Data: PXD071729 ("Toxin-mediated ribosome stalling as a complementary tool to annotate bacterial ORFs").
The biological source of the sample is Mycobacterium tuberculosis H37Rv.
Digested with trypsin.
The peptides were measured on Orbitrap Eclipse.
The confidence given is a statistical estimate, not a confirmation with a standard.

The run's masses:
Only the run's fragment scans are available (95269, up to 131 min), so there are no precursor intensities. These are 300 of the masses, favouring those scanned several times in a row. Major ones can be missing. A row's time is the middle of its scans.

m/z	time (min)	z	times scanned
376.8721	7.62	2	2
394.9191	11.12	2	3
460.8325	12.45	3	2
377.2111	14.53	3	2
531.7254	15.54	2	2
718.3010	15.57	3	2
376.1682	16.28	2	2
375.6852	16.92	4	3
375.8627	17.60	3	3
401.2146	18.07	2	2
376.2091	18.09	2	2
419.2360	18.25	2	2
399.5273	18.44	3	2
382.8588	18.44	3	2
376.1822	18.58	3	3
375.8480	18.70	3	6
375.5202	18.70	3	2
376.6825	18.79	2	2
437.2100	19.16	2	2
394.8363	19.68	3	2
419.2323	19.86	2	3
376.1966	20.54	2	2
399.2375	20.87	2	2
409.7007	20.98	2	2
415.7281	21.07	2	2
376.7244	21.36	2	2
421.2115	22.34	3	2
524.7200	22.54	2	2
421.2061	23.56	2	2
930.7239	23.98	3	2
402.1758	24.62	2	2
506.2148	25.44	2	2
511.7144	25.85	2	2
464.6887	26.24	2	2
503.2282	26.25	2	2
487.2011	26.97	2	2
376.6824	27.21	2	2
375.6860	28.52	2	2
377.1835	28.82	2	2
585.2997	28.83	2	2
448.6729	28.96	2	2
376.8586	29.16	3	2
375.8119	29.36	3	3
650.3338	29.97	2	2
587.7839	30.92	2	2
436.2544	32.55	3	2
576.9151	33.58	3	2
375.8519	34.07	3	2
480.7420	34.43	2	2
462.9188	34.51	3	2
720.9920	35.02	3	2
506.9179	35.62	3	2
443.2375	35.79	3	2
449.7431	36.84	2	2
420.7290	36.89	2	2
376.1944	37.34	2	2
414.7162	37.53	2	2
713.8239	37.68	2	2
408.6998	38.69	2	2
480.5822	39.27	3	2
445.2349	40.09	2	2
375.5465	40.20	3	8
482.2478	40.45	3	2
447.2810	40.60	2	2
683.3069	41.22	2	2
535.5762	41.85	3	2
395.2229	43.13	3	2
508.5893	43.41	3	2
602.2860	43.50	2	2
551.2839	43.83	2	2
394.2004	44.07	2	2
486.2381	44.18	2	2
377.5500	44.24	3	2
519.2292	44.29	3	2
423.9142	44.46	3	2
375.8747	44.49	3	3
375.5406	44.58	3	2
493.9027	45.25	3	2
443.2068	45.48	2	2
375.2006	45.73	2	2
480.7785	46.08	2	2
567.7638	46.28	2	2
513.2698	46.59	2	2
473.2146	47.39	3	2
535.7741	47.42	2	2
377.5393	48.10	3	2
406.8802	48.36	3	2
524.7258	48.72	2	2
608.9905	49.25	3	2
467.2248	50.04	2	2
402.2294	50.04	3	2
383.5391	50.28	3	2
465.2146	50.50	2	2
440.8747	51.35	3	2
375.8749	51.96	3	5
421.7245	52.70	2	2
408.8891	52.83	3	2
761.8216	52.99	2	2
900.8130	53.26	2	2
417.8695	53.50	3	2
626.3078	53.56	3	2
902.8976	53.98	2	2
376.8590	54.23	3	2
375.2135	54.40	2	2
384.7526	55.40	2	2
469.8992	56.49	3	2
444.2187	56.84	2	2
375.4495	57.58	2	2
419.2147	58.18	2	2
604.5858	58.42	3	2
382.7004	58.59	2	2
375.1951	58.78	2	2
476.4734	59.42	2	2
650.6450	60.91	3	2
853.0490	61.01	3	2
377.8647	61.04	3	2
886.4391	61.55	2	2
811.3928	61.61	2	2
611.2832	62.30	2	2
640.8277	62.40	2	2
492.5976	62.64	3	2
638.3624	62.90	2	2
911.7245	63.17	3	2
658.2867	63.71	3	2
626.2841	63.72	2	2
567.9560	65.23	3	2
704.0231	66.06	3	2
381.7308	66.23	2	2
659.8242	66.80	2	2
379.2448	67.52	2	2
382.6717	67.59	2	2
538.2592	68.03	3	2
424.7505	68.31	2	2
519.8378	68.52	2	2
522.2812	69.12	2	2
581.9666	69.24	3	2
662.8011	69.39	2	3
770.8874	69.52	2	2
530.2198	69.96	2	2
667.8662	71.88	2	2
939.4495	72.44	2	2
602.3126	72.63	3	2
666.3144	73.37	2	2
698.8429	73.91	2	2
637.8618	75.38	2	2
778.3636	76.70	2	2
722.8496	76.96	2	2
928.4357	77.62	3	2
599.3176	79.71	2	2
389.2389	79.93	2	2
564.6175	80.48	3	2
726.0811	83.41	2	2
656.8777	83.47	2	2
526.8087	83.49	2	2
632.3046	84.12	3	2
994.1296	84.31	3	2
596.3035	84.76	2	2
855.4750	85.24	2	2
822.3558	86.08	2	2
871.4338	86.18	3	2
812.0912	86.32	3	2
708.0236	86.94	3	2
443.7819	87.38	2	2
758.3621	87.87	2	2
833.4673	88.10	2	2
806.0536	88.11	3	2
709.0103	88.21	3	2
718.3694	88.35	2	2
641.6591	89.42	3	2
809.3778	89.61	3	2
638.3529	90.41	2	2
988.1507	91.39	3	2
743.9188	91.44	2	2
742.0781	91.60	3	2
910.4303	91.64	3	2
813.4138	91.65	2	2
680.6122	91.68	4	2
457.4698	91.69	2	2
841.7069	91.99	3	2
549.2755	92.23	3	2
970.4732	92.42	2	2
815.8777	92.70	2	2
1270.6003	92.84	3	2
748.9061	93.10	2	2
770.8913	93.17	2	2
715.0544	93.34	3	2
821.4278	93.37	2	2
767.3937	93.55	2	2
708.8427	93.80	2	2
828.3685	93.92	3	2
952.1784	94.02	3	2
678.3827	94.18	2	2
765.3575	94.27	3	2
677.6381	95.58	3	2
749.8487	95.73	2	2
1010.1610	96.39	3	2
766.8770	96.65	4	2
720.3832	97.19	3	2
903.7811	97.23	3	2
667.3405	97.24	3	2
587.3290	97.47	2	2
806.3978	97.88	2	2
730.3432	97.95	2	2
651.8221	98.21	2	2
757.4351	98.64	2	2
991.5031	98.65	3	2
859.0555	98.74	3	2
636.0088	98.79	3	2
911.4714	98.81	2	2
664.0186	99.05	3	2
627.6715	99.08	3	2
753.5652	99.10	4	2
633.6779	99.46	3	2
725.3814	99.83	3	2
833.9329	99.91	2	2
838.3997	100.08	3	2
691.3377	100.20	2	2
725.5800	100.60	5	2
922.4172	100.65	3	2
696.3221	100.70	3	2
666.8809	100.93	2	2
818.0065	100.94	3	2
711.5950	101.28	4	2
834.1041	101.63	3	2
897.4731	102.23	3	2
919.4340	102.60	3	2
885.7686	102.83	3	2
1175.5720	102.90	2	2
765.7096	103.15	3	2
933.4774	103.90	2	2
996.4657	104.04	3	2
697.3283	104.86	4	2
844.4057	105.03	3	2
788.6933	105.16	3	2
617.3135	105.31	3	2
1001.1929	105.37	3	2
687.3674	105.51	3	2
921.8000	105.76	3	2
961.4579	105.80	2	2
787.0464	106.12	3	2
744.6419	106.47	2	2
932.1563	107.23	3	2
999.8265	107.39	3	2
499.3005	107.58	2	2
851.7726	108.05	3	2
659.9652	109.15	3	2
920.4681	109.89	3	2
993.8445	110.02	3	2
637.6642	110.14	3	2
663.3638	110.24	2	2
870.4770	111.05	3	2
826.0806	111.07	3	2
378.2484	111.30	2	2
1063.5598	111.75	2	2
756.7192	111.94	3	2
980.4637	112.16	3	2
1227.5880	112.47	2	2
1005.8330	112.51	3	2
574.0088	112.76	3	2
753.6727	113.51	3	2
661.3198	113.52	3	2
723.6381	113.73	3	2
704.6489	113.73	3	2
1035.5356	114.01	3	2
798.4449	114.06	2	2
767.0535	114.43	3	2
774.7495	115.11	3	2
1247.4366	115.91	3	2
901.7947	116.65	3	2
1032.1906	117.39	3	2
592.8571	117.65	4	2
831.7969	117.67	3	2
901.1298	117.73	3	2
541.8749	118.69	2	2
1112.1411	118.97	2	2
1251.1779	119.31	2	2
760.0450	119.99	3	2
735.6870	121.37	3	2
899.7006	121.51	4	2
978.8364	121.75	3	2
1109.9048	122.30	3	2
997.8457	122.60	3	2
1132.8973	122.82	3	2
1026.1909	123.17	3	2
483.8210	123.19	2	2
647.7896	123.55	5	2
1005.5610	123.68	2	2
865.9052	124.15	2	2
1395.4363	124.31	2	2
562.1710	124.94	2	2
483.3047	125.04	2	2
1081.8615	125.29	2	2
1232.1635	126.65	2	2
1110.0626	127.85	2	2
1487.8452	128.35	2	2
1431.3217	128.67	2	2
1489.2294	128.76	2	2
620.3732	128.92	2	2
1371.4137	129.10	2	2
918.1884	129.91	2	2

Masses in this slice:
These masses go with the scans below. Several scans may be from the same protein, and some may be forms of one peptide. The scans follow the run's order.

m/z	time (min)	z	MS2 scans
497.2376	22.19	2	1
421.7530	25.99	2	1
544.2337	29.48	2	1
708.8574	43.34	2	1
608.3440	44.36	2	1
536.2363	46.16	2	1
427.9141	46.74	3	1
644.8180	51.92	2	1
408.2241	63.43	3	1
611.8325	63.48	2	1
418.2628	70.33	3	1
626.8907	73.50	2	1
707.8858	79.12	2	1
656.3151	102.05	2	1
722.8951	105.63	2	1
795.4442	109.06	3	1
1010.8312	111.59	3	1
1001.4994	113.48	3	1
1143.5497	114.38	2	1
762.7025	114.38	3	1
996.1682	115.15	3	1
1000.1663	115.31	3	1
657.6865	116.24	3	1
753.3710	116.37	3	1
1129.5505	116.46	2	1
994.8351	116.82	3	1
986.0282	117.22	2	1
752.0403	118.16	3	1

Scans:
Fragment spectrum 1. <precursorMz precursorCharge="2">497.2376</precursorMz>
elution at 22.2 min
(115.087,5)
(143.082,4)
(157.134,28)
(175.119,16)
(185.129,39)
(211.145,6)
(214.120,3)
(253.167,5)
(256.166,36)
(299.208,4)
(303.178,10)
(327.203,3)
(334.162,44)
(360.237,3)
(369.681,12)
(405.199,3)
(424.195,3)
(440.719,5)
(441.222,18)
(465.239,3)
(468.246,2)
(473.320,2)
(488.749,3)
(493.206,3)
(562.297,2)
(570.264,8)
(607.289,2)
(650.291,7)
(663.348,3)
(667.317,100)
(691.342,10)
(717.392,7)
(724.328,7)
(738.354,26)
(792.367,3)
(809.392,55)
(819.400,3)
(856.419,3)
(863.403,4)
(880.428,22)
Call: M[Oxidation]EDELGKR, 0.90
From: Chaperone protein ClpB (clpB, P9WPD1)
Fragment matches:
175.12: y1
360.24: y3
465.24: parent-CH4SO++
473.32: y4
717.39: y6

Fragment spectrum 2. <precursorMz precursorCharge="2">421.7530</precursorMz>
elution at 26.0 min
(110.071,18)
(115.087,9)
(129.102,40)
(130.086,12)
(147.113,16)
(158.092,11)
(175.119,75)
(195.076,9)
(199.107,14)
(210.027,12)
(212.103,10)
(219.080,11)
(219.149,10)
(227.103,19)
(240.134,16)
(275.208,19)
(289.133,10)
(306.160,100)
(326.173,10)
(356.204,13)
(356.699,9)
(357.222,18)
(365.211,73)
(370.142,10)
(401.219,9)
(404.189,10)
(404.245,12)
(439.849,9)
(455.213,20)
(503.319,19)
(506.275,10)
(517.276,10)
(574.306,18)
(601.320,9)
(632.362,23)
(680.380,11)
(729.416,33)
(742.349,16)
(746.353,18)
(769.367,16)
Call: IPEVEKK, 0.99
From: Chaperone protein ClpB (clpB, P9WPD1)
Fragment matches:
129.10: y1-H2O
130.09: y1-NH3
147.11: y1
275.21: y2
326.17: internal PEV
356.20: y6-H2O++
356.70: y6-NH3++
365.21: y6++
455.21: internal PEVE
503.32: y4
632.36: y5
729.42: y6

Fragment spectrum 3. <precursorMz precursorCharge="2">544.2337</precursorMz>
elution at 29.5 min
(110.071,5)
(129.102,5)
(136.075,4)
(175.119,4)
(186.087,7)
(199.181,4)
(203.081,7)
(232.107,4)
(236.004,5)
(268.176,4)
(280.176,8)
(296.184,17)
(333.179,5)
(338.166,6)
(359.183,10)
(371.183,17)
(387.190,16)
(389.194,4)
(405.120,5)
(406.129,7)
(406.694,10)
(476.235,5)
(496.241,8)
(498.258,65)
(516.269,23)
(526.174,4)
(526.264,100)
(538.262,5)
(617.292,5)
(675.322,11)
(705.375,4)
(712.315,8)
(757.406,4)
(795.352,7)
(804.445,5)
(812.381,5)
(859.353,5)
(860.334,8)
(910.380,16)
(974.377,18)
Call: IDM[Oxidation]SEYGEK, 0.90
From: Chaperone protein ClpB (clpB, P9WPD1)
Fragment matches:
129.10: y1-H2O
136.08: immonium Y
333.18: y3
496.24: y4
712.32: y6
795.35: y7-CH4SO
859.35: y7
910.38: y8-CH4SO
974.38: y8

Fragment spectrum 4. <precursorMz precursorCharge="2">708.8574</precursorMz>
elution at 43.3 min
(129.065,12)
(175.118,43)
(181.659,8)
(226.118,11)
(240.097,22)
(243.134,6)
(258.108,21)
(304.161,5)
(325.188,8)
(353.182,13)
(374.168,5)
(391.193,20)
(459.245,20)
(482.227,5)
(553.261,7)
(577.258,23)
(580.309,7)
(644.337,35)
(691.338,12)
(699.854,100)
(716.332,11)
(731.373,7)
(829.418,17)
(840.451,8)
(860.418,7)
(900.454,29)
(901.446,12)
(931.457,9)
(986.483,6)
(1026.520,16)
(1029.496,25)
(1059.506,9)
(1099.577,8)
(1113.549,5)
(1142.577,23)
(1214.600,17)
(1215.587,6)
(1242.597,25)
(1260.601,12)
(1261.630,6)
Call: EQLEALRGESER, 0.99
From: Chaperone protein ClpB (clpB, P9WPD1)
Fragment matches:
175.12: y1
240.10: b2-H2O
243.13: internal LE
258.11: b2
304.16: y2
353.18: b3-H2O
374.17: y3-NH3
391.19: y3
459.25: y8++
482.23: b4-H2O
553.26: b5-H2O
577.26: y5
580.31: y10++
644.34: y11++
699.85: parent-H2O++
716.33: y6-NH3
829.42: y7-NH3
840.45: b7
900.45: y8-NH3
1026.52: b9
1029.50: y9-NH3
1113.55: b10
1142.58: y10-NH3
1214.60: a11
1242.60: b11

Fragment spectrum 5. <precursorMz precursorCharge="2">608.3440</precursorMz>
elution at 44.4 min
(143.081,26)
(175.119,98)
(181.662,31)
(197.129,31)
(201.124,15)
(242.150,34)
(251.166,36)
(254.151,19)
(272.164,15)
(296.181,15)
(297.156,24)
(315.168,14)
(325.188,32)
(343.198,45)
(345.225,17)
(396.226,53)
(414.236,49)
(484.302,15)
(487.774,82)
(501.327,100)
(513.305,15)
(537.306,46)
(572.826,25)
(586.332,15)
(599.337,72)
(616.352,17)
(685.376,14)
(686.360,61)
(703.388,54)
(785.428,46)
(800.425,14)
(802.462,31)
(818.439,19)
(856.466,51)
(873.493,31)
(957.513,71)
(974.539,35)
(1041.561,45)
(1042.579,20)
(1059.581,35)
Call: AAVTAVSDAVRR, 0.99
From: Chaperone protein ClpB (clpB, P9WPD1)
Fragment matches:
143.08: b2
175.12: y1
201.12: internal VT
242.15: b3
325.19: b4-H2O
343.20: b4
396.23: b5-H2O
414.24: b5
484.30: y4-NH3
487.77: y9++
501.33: y4
513.31: b6
537.31: y10++
572.83: y11++
599.34: parent-H2O++
616.35: y5
685.38: y6-H2O
686.36: y6-NH3
703.39: y6
785.43: y7-NH3
802.46: y7
856.47: y8-NH3
873.49: y8
957.51: y9-NH3
974.54: y9
1041.56: b11

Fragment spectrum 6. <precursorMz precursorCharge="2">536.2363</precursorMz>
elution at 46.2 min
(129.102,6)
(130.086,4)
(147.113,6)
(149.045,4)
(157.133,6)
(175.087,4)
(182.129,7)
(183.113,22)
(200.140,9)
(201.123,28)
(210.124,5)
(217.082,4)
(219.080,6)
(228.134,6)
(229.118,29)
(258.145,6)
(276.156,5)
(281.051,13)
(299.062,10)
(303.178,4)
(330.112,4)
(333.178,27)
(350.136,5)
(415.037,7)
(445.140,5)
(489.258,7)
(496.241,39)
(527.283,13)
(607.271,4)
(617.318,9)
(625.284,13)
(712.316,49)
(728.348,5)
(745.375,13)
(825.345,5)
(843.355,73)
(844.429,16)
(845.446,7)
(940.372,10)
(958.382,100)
Against scan 3, the neutral mass is about 15.99 Da lighter. The peaks in common include that scan's y3, y4 and y6. Shifted by that mass: that scan's y7 to 843.36, y8 to 958.38.
Call: IDMSEYGEK, 0.99
From: Chaperone protein ClpB (clpB, P9WPD1)
Fragment matches:
129.10: y1-H2O
130.09: y1-NH3
147.11: y1
201.12: a2
217.08: internal SE
219.08: internal MS
229.12: b2
258.15: y2-H2O
276.16: y2
333.18: y3
350.14: internal EYG
496.24: y4
607.27: y5-H2O
625.28: y5
712.32: y6
825.35: y7-H2O
843.36: y7
940.37: y8-H2O
958.38: y8

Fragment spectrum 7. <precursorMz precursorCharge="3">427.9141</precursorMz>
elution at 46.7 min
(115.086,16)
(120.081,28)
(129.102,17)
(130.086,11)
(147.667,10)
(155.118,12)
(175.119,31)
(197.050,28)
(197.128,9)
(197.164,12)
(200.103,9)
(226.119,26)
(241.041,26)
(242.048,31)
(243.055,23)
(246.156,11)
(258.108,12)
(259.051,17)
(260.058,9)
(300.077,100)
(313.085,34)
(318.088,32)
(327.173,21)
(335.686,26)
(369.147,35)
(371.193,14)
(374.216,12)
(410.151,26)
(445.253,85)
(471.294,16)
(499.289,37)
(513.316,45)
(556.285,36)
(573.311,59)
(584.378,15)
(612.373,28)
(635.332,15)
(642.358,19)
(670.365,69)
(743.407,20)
Call: KLDAALPQAQAR, 0.99
From: Chaperone protein ClpB (clpB, P9WPD1)
Fragment matches:
175.12: y1
246.16: y2
258.11: internal DAA
327.17: y6-NH3++
335.69: y6++
371.19: internal LDAA
374.22: y3
445.25: y4
471.29: a5
499.29: b5
556.29: y5-NH3
573.31: y5
584.38: a6
612.37: b6
670.37: y6

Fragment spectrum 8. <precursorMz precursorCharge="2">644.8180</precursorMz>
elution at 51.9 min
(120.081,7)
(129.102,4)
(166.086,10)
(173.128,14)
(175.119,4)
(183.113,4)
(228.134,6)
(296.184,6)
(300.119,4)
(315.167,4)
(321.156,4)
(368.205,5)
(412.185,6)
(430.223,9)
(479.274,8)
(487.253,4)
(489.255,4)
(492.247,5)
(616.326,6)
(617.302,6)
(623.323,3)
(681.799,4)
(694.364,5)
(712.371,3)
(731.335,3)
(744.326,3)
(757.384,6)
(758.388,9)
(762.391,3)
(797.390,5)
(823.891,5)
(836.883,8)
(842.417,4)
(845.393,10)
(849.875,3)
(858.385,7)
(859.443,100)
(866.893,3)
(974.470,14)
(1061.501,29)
Call: AGVSDPNRPTGAF, 0.99
From: Chaperone protein ClpB (clpB, P9WPD1)
Fragment matches:
120.08: immonium F
166.09: y1
228.13: b3
300.12: internal SDP
315.17: b4
368.21: internal PNR
412.19: b5-H2O
430.22: y8++
492.25: y5
623.32: internal PNRPTG
762.39: y7
797.39: b8
842.42: y8-NH3
859.44: y8
974.47: y9
1061.50: y10

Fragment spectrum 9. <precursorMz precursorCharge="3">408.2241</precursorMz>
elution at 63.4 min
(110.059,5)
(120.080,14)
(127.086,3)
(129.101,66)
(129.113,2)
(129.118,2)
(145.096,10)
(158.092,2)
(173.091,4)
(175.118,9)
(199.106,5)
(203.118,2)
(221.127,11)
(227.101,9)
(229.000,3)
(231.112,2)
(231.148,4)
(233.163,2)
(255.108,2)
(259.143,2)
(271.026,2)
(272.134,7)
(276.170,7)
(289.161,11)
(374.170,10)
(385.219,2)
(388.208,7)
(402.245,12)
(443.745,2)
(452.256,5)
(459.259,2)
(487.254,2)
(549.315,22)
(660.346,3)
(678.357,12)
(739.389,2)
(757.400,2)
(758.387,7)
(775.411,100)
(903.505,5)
Call: ATFKPEFINR, 0.99
From: Chaperone protein ClpB (clpB, P9WPD1)
Fragment matches:
120.08: immonium F
129.11: immonium R
145.10: a2
158.09: y1-NH3
173.09: b2
175.12: y1
199.11: internal PE-CO
227.10: internal PE
272.13: y2-NH3
276.17: internal FK
289.16: y2
374.17: internal PEF
385.22: y3-NH3
388.21: y6++
402.25: y3
443.75: y7-NH3++
452.26: y7++
487.25: internal PEFI
549.32: y4
660.35: y5-H2O
678.36: y5
757.40: y6-H2O
758.39: y6-NH3
775.41: y6
903.51: y7

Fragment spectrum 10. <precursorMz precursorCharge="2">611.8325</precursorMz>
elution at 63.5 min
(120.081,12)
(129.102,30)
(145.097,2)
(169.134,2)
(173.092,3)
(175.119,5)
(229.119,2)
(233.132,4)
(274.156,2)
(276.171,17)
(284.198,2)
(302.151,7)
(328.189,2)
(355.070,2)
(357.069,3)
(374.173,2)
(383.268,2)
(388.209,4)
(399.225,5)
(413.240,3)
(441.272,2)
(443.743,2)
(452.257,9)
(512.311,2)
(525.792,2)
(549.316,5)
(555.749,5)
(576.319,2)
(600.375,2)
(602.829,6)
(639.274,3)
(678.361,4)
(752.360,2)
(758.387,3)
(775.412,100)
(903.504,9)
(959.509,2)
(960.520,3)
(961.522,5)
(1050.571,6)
The same neutral mass as scan 9, at another charge and at about the same time. The peaks in common include scan 9's b2, y1, y4, y5, y6, y6++, y7 and y7++.
Call: ATFKPEFINR, 0.99
From: Chaperone protein ClpB (clpB, P9WPD1)
Fragment matches:
120.08: immonium F
145.10: a2
173.09: b2
175.12: y1
276.17: internal FK
302.15: b3-H2O
374.17: internal PEF
388.21: y6++
443.74: y7-NH3++
452.26: y7++
525.79: y8++
549.32: y4
576.32: y9++
602.83: parent-H2O++
678.36: y5
758.39: y6-NH3
775.41: y6
903.50: y7
1050.57: y8

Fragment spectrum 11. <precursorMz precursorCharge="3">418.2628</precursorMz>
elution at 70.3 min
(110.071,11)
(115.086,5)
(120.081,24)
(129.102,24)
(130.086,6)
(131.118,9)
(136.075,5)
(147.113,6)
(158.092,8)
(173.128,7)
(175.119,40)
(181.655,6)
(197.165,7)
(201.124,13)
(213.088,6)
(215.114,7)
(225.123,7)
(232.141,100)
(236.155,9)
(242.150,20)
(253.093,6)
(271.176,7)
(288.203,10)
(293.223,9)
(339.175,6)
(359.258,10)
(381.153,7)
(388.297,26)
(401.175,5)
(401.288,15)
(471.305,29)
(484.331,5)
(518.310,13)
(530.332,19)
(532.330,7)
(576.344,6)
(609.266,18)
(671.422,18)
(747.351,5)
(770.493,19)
Call: LQLQVSLPAKR, 0.99
From: Chaperone protein ClpB (clpB, P9WPD1)
Fragment matches:
158.09: y1-NH3
175.12: y1
225.12: b2-NH3
236.16: y4++
242.15: b2
471.31: y4
671.42: y6
770.49: y7

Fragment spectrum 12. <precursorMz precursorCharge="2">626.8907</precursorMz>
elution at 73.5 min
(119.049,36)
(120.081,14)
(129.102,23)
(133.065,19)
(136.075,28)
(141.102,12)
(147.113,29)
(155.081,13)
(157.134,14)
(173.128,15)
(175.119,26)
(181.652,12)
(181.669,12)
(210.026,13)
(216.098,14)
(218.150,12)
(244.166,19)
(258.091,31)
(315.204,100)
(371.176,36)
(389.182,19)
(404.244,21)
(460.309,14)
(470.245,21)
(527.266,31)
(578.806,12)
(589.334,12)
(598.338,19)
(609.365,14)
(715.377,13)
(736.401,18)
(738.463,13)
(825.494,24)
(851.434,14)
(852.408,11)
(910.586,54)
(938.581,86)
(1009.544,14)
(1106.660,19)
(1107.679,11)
Call: RLQLQVSLPAK, 0.99
From: Chaperone protein ClpB (clpB, P9WPD1)
Fragment matches:
129.10: y1-H2O
147.11: y1
218.15: y2
315.20: y3
404.24: b7-H2O++
738.46: b6
825.49: b7
910.59: a8
938.58: b8
1106.66: b10

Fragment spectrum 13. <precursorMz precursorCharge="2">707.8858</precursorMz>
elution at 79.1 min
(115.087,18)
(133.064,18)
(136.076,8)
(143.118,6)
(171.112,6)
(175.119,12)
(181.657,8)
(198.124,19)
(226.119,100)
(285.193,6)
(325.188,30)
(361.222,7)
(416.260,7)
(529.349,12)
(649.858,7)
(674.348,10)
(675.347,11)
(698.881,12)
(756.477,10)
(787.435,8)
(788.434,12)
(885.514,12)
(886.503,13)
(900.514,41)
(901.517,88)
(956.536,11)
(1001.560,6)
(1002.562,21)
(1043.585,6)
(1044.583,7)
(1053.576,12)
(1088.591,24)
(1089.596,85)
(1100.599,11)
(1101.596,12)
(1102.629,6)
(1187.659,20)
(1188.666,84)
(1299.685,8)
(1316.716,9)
Call: LGSGGSAEQVLAAVR, 0.90
From: Chaperone protein ClpB (clpB, P9WPD1)
Fragment matches:
143.12: a2
171.11: b2
175.12: y1
416.26: y4
529.35: y5
698.88: parent-H2O++
756.48: y7
885.51: y8
956.54: y9
1043.59: y10
1044.58: y10 isotope
1100.60: y11
1101.60: y11 isotope

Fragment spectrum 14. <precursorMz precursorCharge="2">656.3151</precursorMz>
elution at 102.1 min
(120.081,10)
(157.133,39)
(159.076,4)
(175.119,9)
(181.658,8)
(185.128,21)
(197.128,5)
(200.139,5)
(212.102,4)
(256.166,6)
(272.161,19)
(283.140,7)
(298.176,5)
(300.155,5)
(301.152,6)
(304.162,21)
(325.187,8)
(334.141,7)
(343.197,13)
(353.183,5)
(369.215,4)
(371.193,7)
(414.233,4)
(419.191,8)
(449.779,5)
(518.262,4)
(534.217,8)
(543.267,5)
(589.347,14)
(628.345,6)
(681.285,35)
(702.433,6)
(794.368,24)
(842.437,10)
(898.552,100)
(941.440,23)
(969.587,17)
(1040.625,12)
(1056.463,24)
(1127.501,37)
Call: ALADFLFDDER, 0.99
From: Chaperone protein ClpB (clpB, P9WPD1)
Fragment matches:
120.08: immonium F
157.13: a2
175.12: y1
185.13: b2
256.17: b3
300.16: internal LAD
304.16: y2
334.14: internal ADF
353.18: b4-H2O
371.19: b4
419.19: y3
518.26: b5
534.22: y4
681.29: y5
794.37: y6
941.44: y7
1056.46: y8
1127.50: y9
Looks chimeric with: SALAAPVLPVFAR/2 at m/z 656.39, with b2 159.08, b3 272.16, b4 343.20, b5 414.23, y5 589.35, y6 702.43, y8 898.55, y9 969.59, y10 1040.63

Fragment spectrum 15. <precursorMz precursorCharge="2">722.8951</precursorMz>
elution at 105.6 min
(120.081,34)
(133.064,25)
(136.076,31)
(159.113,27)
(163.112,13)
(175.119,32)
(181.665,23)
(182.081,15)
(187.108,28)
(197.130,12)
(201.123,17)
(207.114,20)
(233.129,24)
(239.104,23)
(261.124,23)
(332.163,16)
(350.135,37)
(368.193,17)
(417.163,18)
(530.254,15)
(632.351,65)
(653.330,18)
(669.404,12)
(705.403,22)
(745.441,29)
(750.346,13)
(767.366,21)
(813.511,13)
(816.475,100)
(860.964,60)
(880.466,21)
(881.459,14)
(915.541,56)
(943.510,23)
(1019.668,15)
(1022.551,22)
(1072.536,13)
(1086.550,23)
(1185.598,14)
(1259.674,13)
Call: SVDDLVALPVFGGR, 0.99
From: Conserved hypothetical alanine rich protein (Rv2681, I6XF17)
Fragment matches:
120.08: immonium F
159.11: a2
175.12: y1
187.11: b2
417.16: b4
530.25: b5
632.35: y6
745.44: y7
816.48: y8
915.54: y9

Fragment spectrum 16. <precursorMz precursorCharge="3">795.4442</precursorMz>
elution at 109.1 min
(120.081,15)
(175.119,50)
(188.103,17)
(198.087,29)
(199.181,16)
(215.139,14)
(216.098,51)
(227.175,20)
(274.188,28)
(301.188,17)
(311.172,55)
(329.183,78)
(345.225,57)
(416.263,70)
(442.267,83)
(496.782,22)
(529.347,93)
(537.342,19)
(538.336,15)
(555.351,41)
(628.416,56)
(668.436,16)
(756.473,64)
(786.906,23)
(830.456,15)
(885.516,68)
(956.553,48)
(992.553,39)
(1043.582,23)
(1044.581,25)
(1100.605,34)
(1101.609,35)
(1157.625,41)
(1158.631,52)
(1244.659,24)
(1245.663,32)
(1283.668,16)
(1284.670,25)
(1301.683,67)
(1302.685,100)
Relative to scan 13, this peptide measures about 969.55 Da heavier. The peaks in common include that scan's y1, y4, y5, y7, y8, y9, y10 and y11.
Call: NTILILTSNLGSGGSAEQVLAAVR, 0.99
From: Chaperone protein ClpB (clpB, P9WPD1)
Fragment matches:
175.12: y1
188.10: a2
198.09: b2-H2O
199.18: internal IL-CO
215.14: internal TI
216.10: b2
227.18: internal IL
274.19: y2
301.19: a3
311.17: b3-H2O
329.18: b3
345.23: y3
416.26: y4
442.27: b4
529.35: y5
537.34: b5-H2O
555.35: b5
628.42: y6
668.44: b6
756.47: y7
885.52: y8
956.55: y9
1043.58: y10
1044.58: y10 isotope
1100.61: y11
1101.61: y11 isotope
1157.63: y12
1158.63: y12 isotope
1244.66: y13
1245.66: y13 isotope
1283.67: y14-H2O
1301.68: y14
1302.69: y14 isotope

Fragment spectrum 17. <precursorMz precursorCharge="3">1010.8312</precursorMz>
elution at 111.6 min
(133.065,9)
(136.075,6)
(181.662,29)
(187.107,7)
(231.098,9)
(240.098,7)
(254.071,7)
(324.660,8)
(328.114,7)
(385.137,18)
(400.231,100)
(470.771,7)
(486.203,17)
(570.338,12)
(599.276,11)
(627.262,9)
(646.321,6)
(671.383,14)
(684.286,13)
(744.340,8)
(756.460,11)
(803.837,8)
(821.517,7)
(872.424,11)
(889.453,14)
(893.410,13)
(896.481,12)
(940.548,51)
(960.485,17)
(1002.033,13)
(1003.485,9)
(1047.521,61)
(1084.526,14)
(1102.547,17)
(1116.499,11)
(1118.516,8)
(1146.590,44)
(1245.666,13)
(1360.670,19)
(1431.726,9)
Call: EQVM[Oxidation]LKEEVGPDDIADVVSAW[Dioxidation]TGIPAGR, 0.40
From: Chaperone protein ClpB (clpB, P9WPD1), if the peptide is right
Fragment matches:
187.11: internal VS
240.10: b2-H2O
328.11: internal PDD
385.14: internal GPDD
400.23: y4
486.20: b4-H2O
570.34: y6
599.28: b5-H2O
627.26: internal PDDIAD
671.38: y7
872.42: y8-NH3
889.45: y8
893.41: b16++
960.49: y9
1003.49: b8
1047.52: y10
1084.53: b9-H2O
1102.55: b9
1146.59: y11
1245.67: y12
1360.67: y13
1431.73: y14

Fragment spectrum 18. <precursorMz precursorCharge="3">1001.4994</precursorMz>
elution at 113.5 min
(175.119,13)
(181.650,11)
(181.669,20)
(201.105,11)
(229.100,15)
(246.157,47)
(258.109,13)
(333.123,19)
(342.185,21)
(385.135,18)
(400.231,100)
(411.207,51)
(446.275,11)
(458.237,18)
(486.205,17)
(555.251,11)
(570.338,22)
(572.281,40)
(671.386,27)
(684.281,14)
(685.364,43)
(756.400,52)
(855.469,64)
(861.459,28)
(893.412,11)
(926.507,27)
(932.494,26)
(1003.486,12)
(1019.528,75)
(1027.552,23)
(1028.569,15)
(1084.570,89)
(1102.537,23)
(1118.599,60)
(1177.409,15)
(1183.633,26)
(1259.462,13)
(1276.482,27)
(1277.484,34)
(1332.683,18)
Call: EQVM[Oxidation]LKEEVGPDDIADVVSAW[Trp->Kynurenin]TGIPAGR, 0.40
From: Chaperone protein ClpB (clpB, P9WPD1), if the peptide is right
Fragment matches:
175.12: y1
258.11: b2
385.14: internal GPDD
400.23: y4
458.24: y9-NH3++
486.21: b4-H2O
570.34: y6
671.39: y7
861.46: y8
893.41: b16++
932.49: y9
1003.49: b8
1019.53: y10
1102.54: b9
1118.60: y11
1332.68: y13

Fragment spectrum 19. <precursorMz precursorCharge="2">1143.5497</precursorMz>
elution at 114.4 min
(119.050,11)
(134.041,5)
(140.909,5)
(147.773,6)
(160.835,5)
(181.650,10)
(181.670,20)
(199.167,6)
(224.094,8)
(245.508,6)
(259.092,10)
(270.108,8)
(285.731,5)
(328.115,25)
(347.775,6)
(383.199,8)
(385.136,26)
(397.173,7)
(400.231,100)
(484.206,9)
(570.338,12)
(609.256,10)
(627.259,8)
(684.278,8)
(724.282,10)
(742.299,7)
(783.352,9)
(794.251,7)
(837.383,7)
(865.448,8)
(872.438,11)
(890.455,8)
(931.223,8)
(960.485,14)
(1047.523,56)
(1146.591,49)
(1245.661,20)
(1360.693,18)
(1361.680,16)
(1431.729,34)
Call: EEVGPDDIADVVSAW[Dioxidation]TGIPAGR, 0.85
From: Chaperone protein ClpB (clpB, P9WPD1)
Fragment matches:
259.09: b2
270.11: internal GPD
328.12: internal PDD
383.20: y4-NH3
385.14: internal GPDD
397.17: b4-H2O
400.23: y4
570.34: y6
609.26: b6-H2O
627.26: b6
724.28: b7-H2O
742.30: b7
872.44: y8-NH3
960.49: y9
1047.52: y10
1146.59: y11
1245.66: y12
1360.69: y13
1431.73: y14

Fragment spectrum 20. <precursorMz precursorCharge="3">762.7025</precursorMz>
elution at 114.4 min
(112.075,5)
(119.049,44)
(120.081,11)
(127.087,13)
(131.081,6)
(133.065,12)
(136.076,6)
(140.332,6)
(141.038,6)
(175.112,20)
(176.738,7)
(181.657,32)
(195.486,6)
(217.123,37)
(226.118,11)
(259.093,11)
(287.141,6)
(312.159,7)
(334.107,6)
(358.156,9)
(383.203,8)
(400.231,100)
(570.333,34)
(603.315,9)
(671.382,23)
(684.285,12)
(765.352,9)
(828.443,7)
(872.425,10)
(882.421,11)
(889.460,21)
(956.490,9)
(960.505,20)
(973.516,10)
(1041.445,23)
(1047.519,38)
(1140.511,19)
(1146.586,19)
Call: EEVGPDDIADVVSAW[Dioxidation]TGIPAGR, 0.40
From: Chaperone protein ClpB (clpB, P9WPD1), if the peptide is right
Fragment matches:
226.12: internal PAG
259.09: b2
358.16: b3
383.20: y4-NH3
400.23: y4
570.33: y6
671.38: y7
872.43: y8-NH3
889.46: y8
960.51: y9
1041.45: b10
1047.52: y10
1140.51: b11
1146.59: y11

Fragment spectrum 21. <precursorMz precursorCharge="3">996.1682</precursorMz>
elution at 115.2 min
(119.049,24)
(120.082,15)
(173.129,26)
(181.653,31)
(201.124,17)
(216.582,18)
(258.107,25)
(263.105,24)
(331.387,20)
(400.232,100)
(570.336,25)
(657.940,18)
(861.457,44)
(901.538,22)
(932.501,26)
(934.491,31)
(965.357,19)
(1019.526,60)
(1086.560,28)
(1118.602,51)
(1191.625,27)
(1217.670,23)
Call: EQVMLKEEVGPDDIADVVSAW[Trp->Kynurenin]TGIPAGR, 0.40
From: Chaperone protein ClpB (clpB, P9WPD1), if the peptide is right
Fragment matches:
258.11: b2
400.23: y4
570.34: y6
861.46: y8
932.50: y9
1019.53: y10
1086.56: b9
1118.60: y11
1217.67: y12

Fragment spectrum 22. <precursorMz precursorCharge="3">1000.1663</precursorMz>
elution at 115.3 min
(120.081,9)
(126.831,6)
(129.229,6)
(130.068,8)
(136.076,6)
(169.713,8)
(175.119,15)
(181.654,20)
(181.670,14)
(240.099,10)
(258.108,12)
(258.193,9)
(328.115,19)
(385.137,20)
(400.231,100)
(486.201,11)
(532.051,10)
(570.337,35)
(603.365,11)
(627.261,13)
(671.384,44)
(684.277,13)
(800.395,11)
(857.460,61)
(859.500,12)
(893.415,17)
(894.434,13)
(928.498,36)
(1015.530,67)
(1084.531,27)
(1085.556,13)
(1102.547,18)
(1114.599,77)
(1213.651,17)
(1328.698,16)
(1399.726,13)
Call: EQVM[Oxidation]LKEEVGPDDIADVVSAWTGIPAGR, 0.90
From: Chaperone protein ClpB (clpB, P9WPD1)
Fragment matches:
175.12: y1
240.10: b2-H2O
258.11: b2
328.12: internal PDD
385.14: internal GPDD
400.23: y4
486.20: b4-H2O
570.34: y6
627.26: internal PDDIAD
671.38: y7
857.46: y8
893.42: b16++
928.50: y9
1015.53: y10
1084.53: b9-H2O
1102.55: b9
1114.60: y11
1328.70: y13
1399.73: y14

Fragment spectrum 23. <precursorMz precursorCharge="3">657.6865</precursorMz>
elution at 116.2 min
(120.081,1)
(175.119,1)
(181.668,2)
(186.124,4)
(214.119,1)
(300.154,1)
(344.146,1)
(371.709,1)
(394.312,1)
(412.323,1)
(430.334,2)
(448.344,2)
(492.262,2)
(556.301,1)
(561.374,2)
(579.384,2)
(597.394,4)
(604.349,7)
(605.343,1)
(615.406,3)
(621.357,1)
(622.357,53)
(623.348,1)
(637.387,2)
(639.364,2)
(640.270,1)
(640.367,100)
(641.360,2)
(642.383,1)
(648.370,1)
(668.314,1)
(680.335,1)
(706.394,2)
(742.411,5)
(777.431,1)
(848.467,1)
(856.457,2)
Call: LDDVLIFEGLNPEELVR, 0.90
From: Chaperone protein ClpB (clpB, P9WPD1)
Fragment matches:
120.08: immonium F
175.12: y1
344.15: b3
371.71: y6++
556.30: b5
742.41: y6
856.46: y7
Looks chimeric with: NVLADLAVEAEAATIVAM[Oxidation]R/3 at m/z 658.35, with b2 214.12, y4 492.26, y5 605.34, y6 706.39, y7 777.43, y8 848.47

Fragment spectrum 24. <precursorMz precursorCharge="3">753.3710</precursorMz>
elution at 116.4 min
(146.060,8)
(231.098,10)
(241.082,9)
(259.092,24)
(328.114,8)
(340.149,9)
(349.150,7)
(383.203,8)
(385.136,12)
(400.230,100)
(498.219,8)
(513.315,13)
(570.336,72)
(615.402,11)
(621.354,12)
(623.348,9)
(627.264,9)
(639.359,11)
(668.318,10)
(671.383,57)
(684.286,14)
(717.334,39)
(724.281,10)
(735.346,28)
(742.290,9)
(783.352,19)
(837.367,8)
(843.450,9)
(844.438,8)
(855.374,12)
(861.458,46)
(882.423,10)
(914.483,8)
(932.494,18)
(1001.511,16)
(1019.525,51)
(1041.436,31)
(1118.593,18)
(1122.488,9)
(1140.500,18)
Relative to scan 19, this peptide measures about 27.99 Da lighter. The peaks in common include scan 19's b2, b6, b7, y4 and y6. Moved by the same mass: scan 19's y9 to 932.49, y10 to 1019.53, y11 to 1118.59.
Call: EEVGPDDIADVVSAW[Trp->Kynurenin]TGIPAGR, 0.90
From: Chaperone protein ClpB (clpB, P9WPD1)
Fragment matches:
231.10: a2
241.08: b2-H2O
259.09: b2
328.11: internal PDD
340.15: b3-H2O
349.15: internal SAW[Trp->Kynurenin]
383.20: y4-NH3
385.14: internal GPDD
400.23: y4
513.32: y5
570.34: y6
627.26: b6
671.38: y7
724.28: b7-H2O
742.29: b7
837.37: b8-H2O
843.45: y8-H2O
844.44: y8-NH3
855.37: b8
861.46: y8
914.48: y9-H2O
932.49: y9
1001.51: y10-H2O
1019.53: y10
1041.44: b10
1118.59: y11
1122.49: b11-H2O
1140.50: b11

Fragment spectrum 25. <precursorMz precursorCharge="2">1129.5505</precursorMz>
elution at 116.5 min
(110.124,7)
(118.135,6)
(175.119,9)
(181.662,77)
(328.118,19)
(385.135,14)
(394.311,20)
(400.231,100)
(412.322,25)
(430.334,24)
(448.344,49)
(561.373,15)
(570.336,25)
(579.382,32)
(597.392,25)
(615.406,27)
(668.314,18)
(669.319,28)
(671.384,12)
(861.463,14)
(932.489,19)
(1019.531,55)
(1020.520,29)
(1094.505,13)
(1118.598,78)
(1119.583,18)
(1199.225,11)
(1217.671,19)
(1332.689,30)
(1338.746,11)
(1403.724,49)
The same neutral mass as scan 24, at another charge and at about the same time. Shared peaks include that scan's y4, y6, y7, y8, y9, y10 and y11.
Call: EEVGPDDIADVVSAW[Trp->Kynurenin]TGIPAGR, 0.90
From: Chaperone protein ClpB (clpB, P9WPD1)
Fragment matches:
175.12: y1
385.14: internal GPDD
400.23: y4
570.34: y6
671.38: y7
861.46: y8
932.49: y9
1019.53: y10
1118.60: y11
1217.67: y12
1332.69: y13
1403.72: y14

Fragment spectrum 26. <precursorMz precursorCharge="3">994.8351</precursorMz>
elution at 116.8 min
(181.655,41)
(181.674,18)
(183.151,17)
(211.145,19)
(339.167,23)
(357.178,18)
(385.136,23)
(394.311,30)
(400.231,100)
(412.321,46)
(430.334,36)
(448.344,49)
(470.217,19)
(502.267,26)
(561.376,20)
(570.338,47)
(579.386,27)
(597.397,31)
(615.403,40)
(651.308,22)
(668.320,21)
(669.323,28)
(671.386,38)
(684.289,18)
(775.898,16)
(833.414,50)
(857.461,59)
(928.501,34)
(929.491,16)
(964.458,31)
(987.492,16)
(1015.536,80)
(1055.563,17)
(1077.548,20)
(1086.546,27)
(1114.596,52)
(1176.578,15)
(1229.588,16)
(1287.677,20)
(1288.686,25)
Against scan 22, the neutral mass is about 15.99 Da lighter. The peaks in common include scan 22's y4, y6, y7, y8, y9, y10 and y11. Moved by the same mass: scan 22's b9 to 1086.55.
Call: EQVMLKEEVGPDDIADVVSAWTGIPAGR, 0.90
From: Chaperone protein ClpB (clpB, P9WPD1)
Fragment matches:
183.15: internal IP-CO
211.15: internal IP
339.17: b3-H2O
357.18: b3
385.14: internal GPDD
400.23: y4
570.34: y6
669.32: b12-H2O++
671.39: y7
857.46: y8
928.50: y9
987.49: b8
1015.54: y10
1086.55: b9
1114.60: y11

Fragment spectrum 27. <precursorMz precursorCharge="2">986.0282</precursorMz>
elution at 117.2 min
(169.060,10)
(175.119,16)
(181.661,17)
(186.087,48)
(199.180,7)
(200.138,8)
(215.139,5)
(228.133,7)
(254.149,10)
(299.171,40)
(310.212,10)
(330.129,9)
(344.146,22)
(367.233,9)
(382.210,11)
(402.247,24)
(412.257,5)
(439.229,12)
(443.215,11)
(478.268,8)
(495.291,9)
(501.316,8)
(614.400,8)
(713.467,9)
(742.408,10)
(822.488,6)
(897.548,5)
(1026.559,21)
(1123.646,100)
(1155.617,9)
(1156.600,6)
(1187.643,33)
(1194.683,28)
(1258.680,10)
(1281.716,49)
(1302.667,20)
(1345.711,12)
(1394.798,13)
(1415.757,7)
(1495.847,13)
The same neutral mass as scan 23, at another charge. Recurring here: that scan's b3, y1 and y6.
Call: LDDVLIFEGLNPEELVR, 0.99
From: Chaperone protein ClpB (clpB, P9WPD1)
Fragment matches:
175.12: y1
344.15: b3
443.22: b4
742.41: y6
1026.56: y9
1155.62: y10
1302.67: y11
1415.76: y12

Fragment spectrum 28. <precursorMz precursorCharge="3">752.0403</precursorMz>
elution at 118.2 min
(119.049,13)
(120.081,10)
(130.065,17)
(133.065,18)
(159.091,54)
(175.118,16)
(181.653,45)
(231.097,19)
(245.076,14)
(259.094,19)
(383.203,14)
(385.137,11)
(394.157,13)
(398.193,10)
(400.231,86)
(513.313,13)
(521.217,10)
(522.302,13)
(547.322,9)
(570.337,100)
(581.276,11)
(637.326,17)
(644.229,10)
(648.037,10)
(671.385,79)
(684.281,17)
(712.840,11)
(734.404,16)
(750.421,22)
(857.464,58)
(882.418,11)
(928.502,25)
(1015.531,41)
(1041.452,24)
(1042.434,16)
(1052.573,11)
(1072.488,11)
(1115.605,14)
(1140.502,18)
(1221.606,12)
Compared with scan 25, the neutral mass is about 3.99 Da lighter. Recurring here: that scan's y1, y4, y6 and y7. Moved by the same mass: that scan's y8 to 857.46, y9 to 928.50, y10 to 1015.53.
Call: EEVGPDDIADVVSAWTGIPAGR, 0.99
From: Chaperone protein ClpB (clpB, P9WPD1)
Fragment matches:
159.09: immonium W
175.12: y1
231.10: a2
259.09: b2
383.20: y4-NH3
385.14: internal GPDD
400.23: y4
513.31: y5
570.34: y6
671.39: y7
857.46: y8
928.50: y9
1015.53: y10
1041.45: b10
1140.50: b11

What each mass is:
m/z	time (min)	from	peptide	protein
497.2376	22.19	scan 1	M[Oxidation]EDELGKR	clpB
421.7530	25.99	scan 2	IPEVEKK	clpB
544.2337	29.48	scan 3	IDM[Oxidation]SEYGEK	clpB
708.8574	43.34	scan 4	EQLEALRGESER	clpB
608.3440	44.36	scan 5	AAVTAVSDAVRR	clpB
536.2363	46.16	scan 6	IDMSEYGEK	clpB
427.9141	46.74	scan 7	KLDAALPQAQAR	clpB
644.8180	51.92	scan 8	AGVSDPNRPTGAF	clpB
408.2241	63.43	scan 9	ATFKPEFINR	clpB
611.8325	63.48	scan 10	ATFKPEFINR	clpB
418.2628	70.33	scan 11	LQLQVSLPAKR	clpB
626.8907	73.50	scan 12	RLQLQVSLPAK	clpB
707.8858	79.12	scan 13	LGSGGSAEQVLAAVR	clpB
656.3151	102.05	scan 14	ALADFLFDDER	clpB
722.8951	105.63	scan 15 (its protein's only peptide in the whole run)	SVDDLVALPVFGGR	Conserved hypothetical alanine rich protein (I6XF17) (rests on one peptide)
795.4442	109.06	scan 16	NTILILTSNLGSGGSAEQVLAAVR	clpB
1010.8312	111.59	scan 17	EQVM[Oxidation]LKEEVGPDDIADVVSAW[Dioxidation]TGIPAGR (only a guess)	clpB, if the peptide is right
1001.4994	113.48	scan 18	EQVM[Oxidation]LKEEVGPDDIADVVSAW[Trp->Kynurenin]TGIPAGR (only a guess)	clpB, if the peptide is right
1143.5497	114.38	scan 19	EEVGPDDIADVVSAW[Dioxidation]TGIPAGR	clpB
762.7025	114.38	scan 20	EEVGPDDIADVVSAW[Dioxidation]TGIPAGR (only a guess)	clpB, if the peptide is right
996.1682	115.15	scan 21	EQVMLKEEVGPDDIADVVSAW[Trp->Kynurenin]TGIPAGR (only a guess)	clpB, if the peptide is right
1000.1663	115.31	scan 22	EQVM[Oxidation]LKEEVGPDDIADVVSAWTGIPAGR	clpB
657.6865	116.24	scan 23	LDDVLIFEGLNPEELVR	clpB
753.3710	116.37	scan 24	EEVGPDDIADVVSAW[Trp->Kynurenin]TGIPAGR	clpB
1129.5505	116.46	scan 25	EEVGPDDIADVVSAW[Trp->Kynurenin]TGIPAGR	clpB
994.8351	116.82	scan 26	EQVMLKEEVGPDDIADVVSAWTGIPAGR	clpB
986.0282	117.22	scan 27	LDDVLIFEGLNPEELVR	clpB
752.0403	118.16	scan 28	EEVGPDDIADVVSAWTGIPAGR	clpB

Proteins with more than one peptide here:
- Scans 1, 2, 3, 4, 5, 6, 7, 8, 9, 10, 11, 12, 13, 14, 16, 19, 22, 23, 24, 25, 26, 27 and 28: 16 peptides of Chaperone protein ClpB (clpB, P9WPD1). These scans cover residues 478-489, 507-552, 564-571, 577-588, 591-603, 619-629, 634-642, 713-763 and 780-791 of its 848 residues. Scans 17, 18, 20 and 21 may belong here too.